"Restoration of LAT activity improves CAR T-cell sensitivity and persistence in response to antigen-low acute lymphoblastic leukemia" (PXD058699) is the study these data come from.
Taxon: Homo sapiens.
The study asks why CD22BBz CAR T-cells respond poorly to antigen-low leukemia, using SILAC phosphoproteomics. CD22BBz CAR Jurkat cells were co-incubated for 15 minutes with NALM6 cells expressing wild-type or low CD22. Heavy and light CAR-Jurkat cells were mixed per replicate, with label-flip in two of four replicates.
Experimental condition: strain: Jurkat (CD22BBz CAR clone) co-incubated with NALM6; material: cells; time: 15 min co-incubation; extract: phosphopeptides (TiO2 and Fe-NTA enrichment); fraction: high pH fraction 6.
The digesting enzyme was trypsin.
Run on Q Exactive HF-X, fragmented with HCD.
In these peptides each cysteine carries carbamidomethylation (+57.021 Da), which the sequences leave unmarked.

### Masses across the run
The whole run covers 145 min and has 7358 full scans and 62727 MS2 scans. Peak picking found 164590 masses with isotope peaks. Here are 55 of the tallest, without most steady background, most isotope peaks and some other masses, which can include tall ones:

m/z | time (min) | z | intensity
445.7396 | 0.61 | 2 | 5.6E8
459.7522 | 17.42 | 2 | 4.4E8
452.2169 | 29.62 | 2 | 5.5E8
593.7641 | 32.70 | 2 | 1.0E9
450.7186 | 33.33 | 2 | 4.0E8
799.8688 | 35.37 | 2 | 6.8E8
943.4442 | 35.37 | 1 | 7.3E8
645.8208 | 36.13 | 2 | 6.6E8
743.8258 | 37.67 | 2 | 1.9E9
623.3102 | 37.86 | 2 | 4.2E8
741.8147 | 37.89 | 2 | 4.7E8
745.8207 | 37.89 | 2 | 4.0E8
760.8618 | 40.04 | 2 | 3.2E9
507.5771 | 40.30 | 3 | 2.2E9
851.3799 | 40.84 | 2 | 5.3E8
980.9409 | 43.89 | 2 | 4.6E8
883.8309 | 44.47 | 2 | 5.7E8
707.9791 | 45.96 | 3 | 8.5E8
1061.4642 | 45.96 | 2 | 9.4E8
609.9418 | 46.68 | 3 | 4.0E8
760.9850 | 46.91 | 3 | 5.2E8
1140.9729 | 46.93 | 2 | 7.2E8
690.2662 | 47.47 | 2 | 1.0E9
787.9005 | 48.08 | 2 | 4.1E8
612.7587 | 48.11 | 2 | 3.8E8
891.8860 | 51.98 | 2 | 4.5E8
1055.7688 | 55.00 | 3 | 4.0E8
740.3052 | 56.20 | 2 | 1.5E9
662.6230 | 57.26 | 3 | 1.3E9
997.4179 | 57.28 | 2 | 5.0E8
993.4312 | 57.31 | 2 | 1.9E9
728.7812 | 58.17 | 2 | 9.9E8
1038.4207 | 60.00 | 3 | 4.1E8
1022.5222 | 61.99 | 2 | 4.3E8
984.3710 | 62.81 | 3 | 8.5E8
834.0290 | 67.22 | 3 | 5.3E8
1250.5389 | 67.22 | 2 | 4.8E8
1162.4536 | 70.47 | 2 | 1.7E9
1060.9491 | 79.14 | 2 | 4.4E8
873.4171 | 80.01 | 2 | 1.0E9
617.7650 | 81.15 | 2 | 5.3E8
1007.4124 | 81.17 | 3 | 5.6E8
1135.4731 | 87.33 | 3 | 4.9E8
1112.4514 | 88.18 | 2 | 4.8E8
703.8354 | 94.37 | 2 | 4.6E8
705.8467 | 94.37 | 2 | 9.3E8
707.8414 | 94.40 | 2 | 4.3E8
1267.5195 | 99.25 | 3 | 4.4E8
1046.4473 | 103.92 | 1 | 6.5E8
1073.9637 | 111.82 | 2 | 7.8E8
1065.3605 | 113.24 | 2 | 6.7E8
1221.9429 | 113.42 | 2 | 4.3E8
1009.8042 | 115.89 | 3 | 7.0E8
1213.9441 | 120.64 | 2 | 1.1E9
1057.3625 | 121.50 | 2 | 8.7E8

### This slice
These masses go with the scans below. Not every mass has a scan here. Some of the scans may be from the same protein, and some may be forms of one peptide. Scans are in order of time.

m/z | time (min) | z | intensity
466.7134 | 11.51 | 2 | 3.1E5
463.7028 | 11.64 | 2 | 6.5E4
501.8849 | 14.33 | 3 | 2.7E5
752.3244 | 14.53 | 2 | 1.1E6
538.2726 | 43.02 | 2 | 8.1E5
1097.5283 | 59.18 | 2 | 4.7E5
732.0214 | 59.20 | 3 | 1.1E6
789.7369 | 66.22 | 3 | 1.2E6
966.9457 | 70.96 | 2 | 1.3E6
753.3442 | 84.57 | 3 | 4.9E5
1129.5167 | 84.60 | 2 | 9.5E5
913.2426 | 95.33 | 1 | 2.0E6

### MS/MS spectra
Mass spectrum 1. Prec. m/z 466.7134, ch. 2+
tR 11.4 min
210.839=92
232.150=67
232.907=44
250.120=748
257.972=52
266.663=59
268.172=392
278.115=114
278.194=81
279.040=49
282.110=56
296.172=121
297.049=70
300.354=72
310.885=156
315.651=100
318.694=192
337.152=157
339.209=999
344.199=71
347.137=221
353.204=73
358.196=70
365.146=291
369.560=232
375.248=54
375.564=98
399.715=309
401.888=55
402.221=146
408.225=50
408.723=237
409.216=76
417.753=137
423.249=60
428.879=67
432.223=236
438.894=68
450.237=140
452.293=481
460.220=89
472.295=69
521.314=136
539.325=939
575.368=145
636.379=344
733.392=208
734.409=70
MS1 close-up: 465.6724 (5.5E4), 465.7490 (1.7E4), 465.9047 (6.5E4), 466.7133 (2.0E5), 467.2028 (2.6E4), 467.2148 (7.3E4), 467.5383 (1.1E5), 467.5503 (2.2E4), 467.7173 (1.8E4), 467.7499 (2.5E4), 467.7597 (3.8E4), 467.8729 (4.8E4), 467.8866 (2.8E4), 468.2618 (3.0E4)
Sequence: ES[+79.9663]PSLASR[+6.0201]
Chance of being right: 99%
Protein: Ataxin-2-like protein (ATXN2L, Q8WWM7)
Identified fragments:
* 268.172 = y2
* 339.209 = y3
* 452.293 = y4
* 539.325 = y5
* 636.379 = y6
* 318.694 = y6²⁺
* 297.049 = b2
* 521.314 = y5-H2O
* 353.204 = y7-H3PO4²⁺
* 279.040 = b2-H2O

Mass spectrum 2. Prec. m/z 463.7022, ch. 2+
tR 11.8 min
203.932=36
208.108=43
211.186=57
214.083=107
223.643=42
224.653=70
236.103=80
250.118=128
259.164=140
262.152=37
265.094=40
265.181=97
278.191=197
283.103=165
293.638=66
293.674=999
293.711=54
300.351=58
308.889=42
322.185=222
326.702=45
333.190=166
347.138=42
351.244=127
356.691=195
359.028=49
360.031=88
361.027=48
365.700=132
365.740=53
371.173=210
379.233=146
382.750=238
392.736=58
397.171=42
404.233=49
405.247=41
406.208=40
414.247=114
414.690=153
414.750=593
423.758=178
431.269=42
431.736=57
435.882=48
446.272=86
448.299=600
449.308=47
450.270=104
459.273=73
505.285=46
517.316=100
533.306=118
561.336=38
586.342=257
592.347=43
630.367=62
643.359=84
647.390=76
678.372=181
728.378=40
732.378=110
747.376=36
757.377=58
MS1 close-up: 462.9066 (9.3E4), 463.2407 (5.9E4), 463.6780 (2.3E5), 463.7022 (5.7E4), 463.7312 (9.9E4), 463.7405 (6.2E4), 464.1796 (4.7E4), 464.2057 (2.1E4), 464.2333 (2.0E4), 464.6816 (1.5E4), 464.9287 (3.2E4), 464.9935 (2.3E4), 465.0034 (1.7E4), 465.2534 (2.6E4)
Against scan 1, the neutral mass is about 6.02 Da lighter. Moved by the same mass: scan 1's y2 to 262.152, y3 to 333.190, y4 to 446.272, y5 to 533.306, y6 to 630.367.
Sequence: ES[+79.9663]PSLASR
Chance of being right: 75%
Protein: Ataxin-2-like protein (ATXN2L, Q8WWM7), if the peptide is right
Identified fragments:
* 262.152 = y2
* 333.190 = y3
* 446.272 = y4
* 223.643 = y4²⁺
* 533.306 = y5
* 630.367 = y6

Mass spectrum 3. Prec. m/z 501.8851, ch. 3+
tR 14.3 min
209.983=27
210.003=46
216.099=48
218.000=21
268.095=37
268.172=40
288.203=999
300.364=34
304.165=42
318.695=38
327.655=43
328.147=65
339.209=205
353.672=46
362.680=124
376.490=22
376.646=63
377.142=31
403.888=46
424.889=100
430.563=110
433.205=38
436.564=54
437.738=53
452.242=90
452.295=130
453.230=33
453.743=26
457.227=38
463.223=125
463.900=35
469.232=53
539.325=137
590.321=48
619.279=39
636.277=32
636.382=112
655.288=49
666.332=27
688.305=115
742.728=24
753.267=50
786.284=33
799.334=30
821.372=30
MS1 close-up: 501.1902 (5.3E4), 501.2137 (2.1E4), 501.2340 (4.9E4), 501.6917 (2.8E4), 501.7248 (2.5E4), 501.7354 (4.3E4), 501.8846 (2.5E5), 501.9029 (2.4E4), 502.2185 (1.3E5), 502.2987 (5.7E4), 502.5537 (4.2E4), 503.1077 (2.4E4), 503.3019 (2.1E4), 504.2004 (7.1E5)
Relative to scan 1, the neutral mass is about 571.22 Da heavier. Shared peaks include that scan's y2, y3, y4, y5, y6 and y6²⁺.
Sequence: QGS[+79.9663]GR[+6.0201]ES[+79.9663]PSLASR[+6.0201]
Chance of being right: 99%
Protein: Ataxin-2-like protein (ATXN2L, Q8WWM7)
Identified fragments:
* 268.172 = y2
* 339.209 = y3
* 452.295 = y4
* 539.325 = y5
* 636.382 = y6
* 318.695 = y6²⁺
* 688.305 = y12²⁺
* 469.232 = precursor-H3PO4³⁺

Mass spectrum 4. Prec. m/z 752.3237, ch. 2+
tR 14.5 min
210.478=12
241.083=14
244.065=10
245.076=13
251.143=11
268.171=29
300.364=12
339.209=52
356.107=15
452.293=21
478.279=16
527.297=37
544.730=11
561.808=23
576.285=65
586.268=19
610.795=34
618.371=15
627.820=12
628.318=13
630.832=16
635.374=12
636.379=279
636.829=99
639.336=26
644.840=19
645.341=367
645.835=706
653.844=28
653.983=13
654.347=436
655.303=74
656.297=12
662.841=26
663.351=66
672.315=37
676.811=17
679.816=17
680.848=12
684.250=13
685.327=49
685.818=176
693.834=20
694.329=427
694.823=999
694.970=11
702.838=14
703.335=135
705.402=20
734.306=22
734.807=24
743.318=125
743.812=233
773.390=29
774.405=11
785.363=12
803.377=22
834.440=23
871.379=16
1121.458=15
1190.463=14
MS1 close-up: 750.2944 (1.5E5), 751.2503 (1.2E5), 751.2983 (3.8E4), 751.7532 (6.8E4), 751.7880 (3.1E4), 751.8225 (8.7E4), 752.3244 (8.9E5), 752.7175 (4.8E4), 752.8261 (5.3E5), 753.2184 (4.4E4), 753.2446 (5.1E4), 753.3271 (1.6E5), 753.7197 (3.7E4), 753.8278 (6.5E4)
The same neutral mass as scan 3, in a different charge state and at about the same time. The peaks in common include that scan's y2, y3, y4 and y6.
Sequence: QGS[+79.9663]GR[+6.0201]ES[+79.9663]PSLASR[+6.0201]
Chance of being right: 98%
Protein: Ataxin-2-like protein (ATXN2L, Q8WWM7)
Identified fragments:
* 268.171 = y2
* 339.209 = y3
* 452.293 = y4
* 636.379 = y6
* 803.377 = y7
* 576.285 = y10²⁺
* 251.143 = y2-NH3
* 618.371 = y6-H2O
* 705.402 = y7-H3PO4
* 785.363 = y7-H2O
* 834.440 = y8-H3PO4
* 527.297 = y10-H3PO4²⁺
* 610.795 = y11-H3PO4²⁺
* 684.250 = b6-NH3
* 703.335 = precursor-H3PO4²⁺
* 743.318 = precursor-H2O²⁺
* 743.812 = precursor-NH3²⁺

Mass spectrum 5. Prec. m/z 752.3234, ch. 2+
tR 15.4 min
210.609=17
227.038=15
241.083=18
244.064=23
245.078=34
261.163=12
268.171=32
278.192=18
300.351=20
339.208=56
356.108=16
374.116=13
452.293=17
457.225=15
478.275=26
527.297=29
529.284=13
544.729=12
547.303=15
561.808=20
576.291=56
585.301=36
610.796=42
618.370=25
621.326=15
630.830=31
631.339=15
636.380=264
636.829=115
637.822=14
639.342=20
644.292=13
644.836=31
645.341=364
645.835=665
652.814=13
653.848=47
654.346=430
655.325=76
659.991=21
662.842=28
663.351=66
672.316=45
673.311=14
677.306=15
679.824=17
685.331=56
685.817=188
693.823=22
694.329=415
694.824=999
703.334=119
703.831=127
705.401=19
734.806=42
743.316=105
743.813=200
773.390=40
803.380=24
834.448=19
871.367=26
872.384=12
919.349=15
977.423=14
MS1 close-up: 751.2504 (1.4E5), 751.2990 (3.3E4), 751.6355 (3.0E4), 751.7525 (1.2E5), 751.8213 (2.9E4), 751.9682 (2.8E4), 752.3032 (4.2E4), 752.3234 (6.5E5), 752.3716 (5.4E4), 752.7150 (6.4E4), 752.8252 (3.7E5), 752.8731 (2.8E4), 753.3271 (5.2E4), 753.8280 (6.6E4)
The same precursor as scan 4. The peaks in common include that scan's y2, y3, y4, y6, y7 and y10²⁺.
Sequence: QGS[+79.9663]GR[+6.0201]ES[+79.9663]PSLASR[+6.0201]
Chance of being right: 95%
Protein: Ataxin-2-like protein (ATXN2L, Q8WWM7)
Identified fragments:
* 268.171 = y2
* 339.208 = y3
* 452.293 = y4
* 636.380 = y6
* 803.380 = y7
* 576.291 = y10²⁺
* 618.370 = y6-H2O
* 705.401 = y7-H3PO4
* 834.448 = y8-H3PO4
* 527.297 = y10-H3PO4²⁺
* 610.796 = y11-H3PO4²⁺
* 703.334 = precursor-H3PO4²⁺
* 743.316 = precursor-H2O²⁺
* 743.813 = precursor-NH3²⁺
* 703.831 = precursor-H3PO4²⁺+i

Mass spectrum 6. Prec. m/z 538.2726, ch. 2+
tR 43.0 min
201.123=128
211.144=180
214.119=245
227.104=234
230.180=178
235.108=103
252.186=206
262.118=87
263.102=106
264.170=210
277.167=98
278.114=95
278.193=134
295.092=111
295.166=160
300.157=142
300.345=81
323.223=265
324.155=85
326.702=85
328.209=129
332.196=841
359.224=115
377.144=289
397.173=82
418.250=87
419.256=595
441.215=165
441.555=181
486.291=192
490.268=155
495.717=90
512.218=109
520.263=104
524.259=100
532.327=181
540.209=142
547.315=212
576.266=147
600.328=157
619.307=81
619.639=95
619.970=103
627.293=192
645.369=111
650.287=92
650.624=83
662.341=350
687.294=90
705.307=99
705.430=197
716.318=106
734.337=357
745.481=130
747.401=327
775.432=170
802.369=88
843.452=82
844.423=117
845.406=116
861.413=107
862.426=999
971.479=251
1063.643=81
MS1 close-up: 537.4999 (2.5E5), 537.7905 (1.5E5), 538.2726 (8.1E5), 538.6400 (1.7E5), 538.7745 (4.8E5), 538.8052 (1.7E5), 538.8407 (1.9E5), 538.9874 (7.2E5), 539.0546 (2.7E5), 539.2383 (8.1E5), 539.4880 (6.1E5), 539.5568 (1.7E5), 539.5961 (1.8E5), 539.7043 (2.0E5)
Sequence: NVDFNYATK[+4.0251]
Chance of being right: 99%
Protein: Ataxin-2-like protein (ATXN2L, Q8WWM7)
Identified fragments:
* 252.186 = y2
* 323.223 = y3
* 486.291 = y4
* 600.328 = y5
* 747.401 = y6
* 862.426 = y7
* 214.119 = b2
* 844.423 = y7-H2O
* 845.406 = y7-NH3
* 377.144 = int. DFN
* 540.209 = int. DFNY

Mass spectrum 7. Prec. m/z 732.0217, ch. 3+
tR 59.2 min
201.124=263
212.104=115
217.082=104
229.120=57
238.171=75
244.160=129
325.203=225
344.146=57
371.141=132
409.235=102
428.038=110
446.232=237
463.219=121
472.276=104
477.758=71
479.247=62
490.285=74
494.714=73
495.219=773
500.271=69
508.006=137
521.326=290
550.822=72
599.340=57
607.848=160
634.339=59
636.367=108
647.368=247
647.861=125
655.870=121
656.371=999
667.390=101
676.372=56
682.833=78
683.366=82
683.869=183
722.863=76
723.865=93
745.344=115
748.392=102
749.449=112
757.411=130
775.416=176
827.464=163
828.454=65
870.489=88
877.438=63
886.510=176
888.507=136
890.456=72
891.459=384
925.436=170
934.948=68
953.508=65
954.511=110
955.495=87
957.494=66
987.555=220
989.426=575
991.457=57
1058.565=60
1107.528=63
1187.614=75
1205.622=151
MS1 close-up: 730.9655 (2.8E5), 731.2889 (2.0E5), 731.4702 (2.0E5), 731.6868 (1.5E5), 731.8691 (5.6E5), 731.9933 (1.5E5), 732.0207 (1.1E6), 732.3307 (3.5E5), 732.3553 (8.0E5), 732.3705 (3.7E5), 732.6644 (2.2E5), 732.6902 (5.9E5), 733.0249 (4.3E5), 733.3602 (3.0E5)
Sequence: EK[+4.0251]EVDGLLTSEPM[+15.9949]GS[+79.9663]PVSSK[+4.0251]
Chance of being right: 90%
Protein: Ataxin-2-like protein (ATXN2L, Q8WWM7)
Identified fragments:
* 238.171 = y2
* 325.203 = y3
* 521.326 = y5
* 745.344 = y7
* 989.426 = y9
* 495.219 = y9²⁺
* 490.285 = b4
* 775.416 = b7
* 888.507 = b8
* 1205.622 = b11
* 647.368 = y7-H3PO4
* 891.459 = y9-H3PO4
* 925.436 = y9-CH4SO
* 446.232 = y9-H3PO4²⁺
* 463.219 = y9-CH4SO²⁺
* 1107.528 = y11-H3PO4
* 244.160 = b2-H2O
* 472.276 = b4-H2O
* 757.411 = b7-H2O
* 870.489 = b8-H2O
* 1058.565 = b10-H2O
* 1187.614 = b11-H2O
* 201.124 = int. EV-CO
* 217.082 = int. SE
* 229.120 = int. EV
* 344.146 = int. EVD

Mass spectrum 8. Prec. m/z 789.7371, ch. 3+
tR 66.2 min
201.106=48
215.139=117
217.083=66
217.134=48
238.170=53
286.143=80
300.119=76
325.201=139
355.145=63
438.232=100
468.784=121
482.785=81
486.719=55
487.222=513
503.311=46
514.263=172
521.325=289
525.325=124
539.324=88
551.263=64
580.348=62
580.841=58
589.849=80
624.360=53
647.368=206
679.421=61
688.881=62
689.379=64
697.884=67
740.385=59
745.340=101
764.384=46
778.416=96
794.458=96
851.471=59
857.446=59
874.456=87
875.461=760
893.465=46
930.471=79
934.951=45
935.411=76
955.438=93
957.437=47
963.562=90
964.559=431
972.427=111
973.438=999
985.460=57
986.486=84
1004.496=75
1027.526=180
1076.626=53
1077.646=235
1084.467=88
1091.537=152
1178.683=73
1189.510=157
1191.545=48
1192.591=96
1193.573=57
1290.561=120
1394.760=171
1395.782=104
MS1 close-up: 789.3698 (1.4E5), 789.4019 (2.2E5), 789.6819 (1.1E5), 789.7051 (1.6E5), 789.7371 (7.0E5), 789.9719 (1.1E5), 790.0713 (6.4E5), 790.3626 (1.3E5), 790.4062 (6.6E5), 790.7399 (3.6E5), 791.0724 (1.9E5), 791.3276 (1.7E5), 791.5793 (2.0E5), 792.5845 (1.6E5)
Relative to scan 7, this peptide measures about 173.15 Da heavier. Shared peaks include that scan's y2, y3, y5 and y7.
Sequence: GK[+4.0251]EK[+4.0251]EVDGLLTSEPMGS[+79.9663]PVSSK[+4.0251]
Chance of being right: 99%
Protein: Ataxin-2-like protein (ATXN2L, Q8WWM7)
Identified fragments:
* 238.170 = y2
* 325.201 = y3
* 521.325 = y5
* 745.340 = y7
* 973.438 = y9
* 487.222 = y9²⁺
* 1189.510 = y11
* 1290.561 = y12
* 580.348 = b5
* 679.421 = b6
* 794.458 = b7
* 851.471 = b8
* 964.559 = b9
* 482.785 = b9²⁺
* 1077.646 = b10
* 539.324 = b10²⁺
* 1178.683 = b11
* 589.849 = b11²⁺
* 1394.760 = b13
* 697.884 = b13²⁺
* 503.311 = y5-H2O
* 647.368 = y7-H3PO4
* 778.416 = y8-H3PO4
* 875.461 = y9-H3PO4
* 955.438 = y9-H2O
* 438.232 = y9-H3PO4²⁺
* 1004.496 = y10-H3PO4
* 1084.467 = y10-H2O
* 1091.537 = y11-H3PO4
* 1192.591 = y12-H3PO4
* 580.841 = b11-H2O²⁺
* 624.360 = b12-H2O²⁺
* 688.881 = b13-H2O²⁺
* 689.379 = b13-NH3²⁺
* 215.139 = int. LT
* 217.083 = int. SE

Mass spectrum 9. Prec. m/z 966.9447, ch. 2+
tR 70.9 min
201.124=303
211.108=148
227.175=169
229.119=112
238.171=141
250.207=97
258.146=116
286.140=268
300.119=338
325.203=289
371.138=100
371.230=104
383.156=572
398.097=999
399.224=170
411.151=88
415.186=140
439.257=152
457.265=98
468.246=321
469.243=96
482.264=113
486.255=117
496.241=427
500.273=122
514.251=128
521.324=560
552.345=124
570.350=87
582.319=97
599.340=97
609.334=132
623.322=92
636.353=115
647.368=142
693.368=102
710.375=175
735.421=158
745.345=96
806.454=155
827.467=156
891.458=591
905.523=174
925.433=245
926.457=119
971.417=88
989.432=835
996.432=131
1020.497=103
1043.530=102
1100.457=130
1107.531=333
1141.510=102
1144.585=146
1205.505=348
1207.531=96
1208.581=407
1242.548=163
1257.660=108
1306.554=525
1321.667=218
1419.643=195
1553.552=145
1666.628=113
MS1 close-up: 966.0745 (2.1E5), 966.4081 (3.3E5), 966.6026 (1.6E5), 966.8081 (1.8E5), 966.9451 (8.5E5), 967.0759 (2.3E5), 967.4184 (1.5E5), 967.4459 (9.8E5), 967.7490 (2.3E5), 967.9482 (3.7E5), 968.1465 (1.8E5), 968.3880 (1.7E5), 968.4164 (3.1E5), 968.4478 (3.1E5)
Compared with scan 7, this peptide measures about 261.17 Da lighter. The peaks in common include that scan's y2, y3, y5, y7 and y9. Shifted by that mass: that scan's b4 to 229.119 (b2 here), b7 to 514.251 (b5 here).
Sequence: EVDGLLTSEPM[+15.9949]GS[+79.9663]PVSSK[+4.0251]
Chance of being right: 99%
Protein: Ataxin-2-like protein (ATXN2L, Q8WWM7)
Identified fragments:
* 238.171 = y2
* 325.203 = y3
* 521.324 = y5
* 745.345 = y7
* 989.432 = y9
* 1205.505 = y11
* 1306.554 = y12
* 1419.643 = y13
* 229.119 = b2
* 514.251 = b5
* 647.368 = y7-H3PO4
* 891.458 = y9-H3PO4
* 925.433 = y9-CH4SO
* 971.417 = y9-H2O
* 1020.497 = y10-H3PO4
* 1100.457 = y10-H2O
* 1107.531 = y11-H3PO4
* 1141.510 = y11-CH4SO
* 1208.581 = y12-H3PO4
* 1321.667 = y13-H3PO4
* 211.108 = b2-H2O
* 383.156 = b4-H2O
* 496.241 = b5-H2O
* 710.375 = b7-H2O
* 926.457 = b9-H2O
* 201.124 = a2
* 486.255 = a5
* 227.175 = int. LL
* 286.140 = int. DGL
* 399.224 = int. DGLL
* 415.186 = int. TSEP

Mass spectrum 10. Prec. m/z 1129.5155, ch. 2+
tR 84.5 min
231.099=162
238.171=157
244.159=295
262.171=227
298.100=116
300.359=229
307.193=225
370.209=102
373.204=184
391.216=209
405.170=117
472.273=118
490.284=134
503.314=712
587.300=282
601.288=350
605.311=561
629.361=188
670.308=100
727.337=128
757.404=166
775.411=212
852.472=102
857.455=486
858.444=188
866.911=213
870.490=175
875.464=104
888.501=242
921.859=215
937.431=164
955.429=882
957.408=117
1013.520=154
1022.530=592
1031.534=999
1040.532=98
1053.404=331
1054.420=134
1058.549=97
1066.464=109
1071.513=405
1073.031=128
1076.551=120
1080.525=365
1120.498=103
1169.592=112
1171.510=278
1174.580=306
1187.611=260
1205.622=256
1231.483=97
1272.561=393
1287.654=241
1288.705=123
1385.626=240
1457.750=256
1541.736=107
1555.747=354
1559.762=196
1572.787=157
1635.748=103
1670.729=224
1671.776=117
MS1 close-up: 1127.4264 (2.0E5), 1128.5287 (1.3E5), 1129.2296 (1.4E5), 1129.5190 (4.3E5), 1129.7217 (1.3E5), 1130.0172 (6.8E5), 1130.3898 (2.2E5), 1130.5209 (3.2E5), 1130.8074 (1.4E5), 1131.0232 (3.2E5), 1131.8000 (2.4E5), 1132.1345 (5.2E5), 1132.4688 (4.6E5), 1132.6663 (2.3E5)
Relative to scan 7, this peptide measures about 63.97 Da heavier. Recurring here: scan 7's b4, b7, b8, b11 and y2. Moved by the same mass: scan 7's y9 to 1053.404.
Sequence: EK[+4.0251]EVDGLLTSEPMGS[+79.9663]PVS[+79.9663]SK[+4.0251]
Chance of being right: 95%
Alternatives: EK[+4.0251]EVDGLLTSEPMGS[+79.9663]PVSS[+79.9663]K[+4.0251] (prob. 5%)
These differ only in where the modification sits.
Protein: Ataxin-2-like protein (ATXN2L, Q8WWM7)
Identified fragments (best match):
* 238.171 = y2
* 405.170 = y3
* 601.288 = y5
* 1053.404 = y9
* 262.171 = b2
* 391.216 = b3
* 490.284 = b4
* 605.311 = b5
* 775.411 = b7
* 888.501 = b8
* 1205.622 = b11
* 307.193 = y3-H3PO4
* 503.314 = y5-H3PO4
* 670.308 = y6-H3PO4
* 727.337 = y7-H3PO4
* 955.429 = y9-H3PO4
* 1171.510 = y11-H3PO4
* 1272.561 = y12-H3PO4
* 1385.626 = y13-H3PO4
* 1555.747 = y15-H3PO4
* 244.159 = b2-H2O
* 373.204 = b3-H2O
* 472.273 = b4-H2O
* 587.300 = b5-H2O
* 757.404 = b7-H2O
* 870.490 = b8-H2O
* 1187.611 = b11-H2O
* 1559.762 = b15-H3PO4
* 1080.525 = precursor-H3PO4²⁺
* 1120.498 = precursor-H2O²⁺

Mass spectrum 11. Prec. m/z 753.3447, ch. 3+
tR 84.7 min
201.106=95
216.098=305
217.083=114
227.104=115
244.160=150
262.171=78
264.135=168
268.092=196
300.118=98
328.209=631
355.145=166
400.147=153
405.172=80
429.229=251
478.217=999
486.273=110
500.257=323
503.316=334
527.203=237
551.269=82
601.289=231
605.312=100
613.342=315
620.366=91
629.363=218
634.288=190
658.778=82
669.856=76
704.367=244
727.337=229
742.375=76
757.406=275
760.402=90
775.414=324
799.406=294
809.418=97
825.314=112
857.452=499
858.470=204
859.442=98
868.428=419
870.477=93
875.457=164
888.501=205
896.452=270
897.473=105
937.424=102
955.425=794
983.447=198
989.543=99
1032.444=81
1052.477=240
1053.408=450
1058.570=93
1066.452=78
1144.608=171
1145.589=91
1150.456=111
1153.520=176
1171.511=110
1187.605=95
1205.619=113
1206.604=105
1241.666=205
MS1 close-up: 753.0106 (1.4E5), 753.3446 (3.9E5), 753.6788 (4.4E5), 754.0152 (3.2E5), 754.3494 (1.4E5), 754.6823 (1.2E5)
The same neutral mass as scan 10, at another charge and at about the same time. A modification may sit on another residue here, which would move the fragments between the two sites. The peaks in common include that scan's b2, b5, b7, b8, b11, y3, y5 and y9.
Sequence: EK[+4.0251]EVDGLLTSEPMGS[+79.9663]PVSS[+79.9663]K[+4.0251]
Chance of being right: 55%
Alternatives: EK[+4.0251]EVDGLLTSEPMGS[+79.9663]PVS[+79.9663]SK[+4.0251] (prob. 30%)
These differ only in where the modification sits.
Protein: Ataxin-2-like protein (ATXN2L, Q8WWM7)
Identified fragments (best match):
* 405.172 = y3
* 601.289 = y5
* 825.314 = y7
* 1053.408 = y9
* 527.203 = y9²⁺
* 262.171 = b2
* 605.312 = b5
* 775.414 = b7
* 888.501 = b8
* 989.543 = b9
* 1205.619 = b11
* 503.316 = y5-H3PO4
* 727.337 = y7-H3PO4
* 955.425 = y9-H3PO4
* 478.217 = y9-H3PO4²⁺
* 1171.511 = y11-H3PO4
* 244.160 = b2-H2O
* 757.406 = b7-H2O
* 870.477 = b8-H2O
* 486.273 = b9-H2O²⁺
* 1058.570 = b10-H2O
* 1187.605 = b11-H2O
* 217.083 = int. SE
* 227.104 = int. EP

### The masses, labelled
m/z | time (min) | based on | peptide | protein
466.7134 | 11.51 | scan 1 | ES[+79.9663]PSLASR[+6.0201] | ATXN2L
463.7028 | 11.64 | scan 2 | ES[+79.9663]PSLASR (uncertain) | ATXN2L, if the peptide is right
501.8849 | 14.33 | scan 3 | QGS[+79.9663]GR[+6.0201]ES[+79.9663]PSLASR[+6.0201] | ATXN2L
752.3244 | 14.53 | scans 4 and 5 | QGS[+79.9663]GR[+6.0201]ES[+79.9663]PSLASR[+6.0201] | ATXN2L
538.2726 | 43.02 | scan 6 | NVDFNYATK[+4.0251] | ATXN2L
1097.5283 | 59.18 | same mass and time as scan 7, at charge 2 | EK[+4.0251]EVDGLLTSEPM[+15.9949]GS[+79.9663]PVSSK[+4.0251] | ATXN2L
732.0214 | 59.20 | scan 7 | EK[+4.0251]EVDGLLTSEPM[+15.9949]GS[+79.9663]PVSSK[+4.0251] | ATXN2L
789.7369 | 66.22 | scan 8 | GK[+4.0251]EK[+4.0251]EVDGLLTSEPMGS[+79.9663]PVSSK[+4.0251] | ATXN2L
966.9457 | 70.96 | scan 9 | EVDGLLTSEPM[+15.9949]GS[+79.9663]PVSSK[+4.0251] | ATXN2L
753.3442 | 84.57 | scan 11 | EK[+4.0251]EVDGLLTSEPMGS[+79.9663]PVSS[+79.9663]K[+4.0251] (site uncertain) | ATXN2L
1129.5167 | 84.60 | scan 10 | EK[+4.0251]EVDGLLTSEPMGS[+79.9663]PVS[+79.9663]SK[+4.0251] (site uncertain) | ATXN2L
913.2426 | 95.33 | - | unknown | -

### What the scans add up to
- Scans 1, 3, 4, 5, 6, 7, 8, 9, 10 and 11: 6 peptides of Ataxin-2-like protein (ATXN2L, Q8WWM7). These scans cover residues 197-205, 333-345 and 578-599 of its 1075 residues. Scan 2 may belong here too.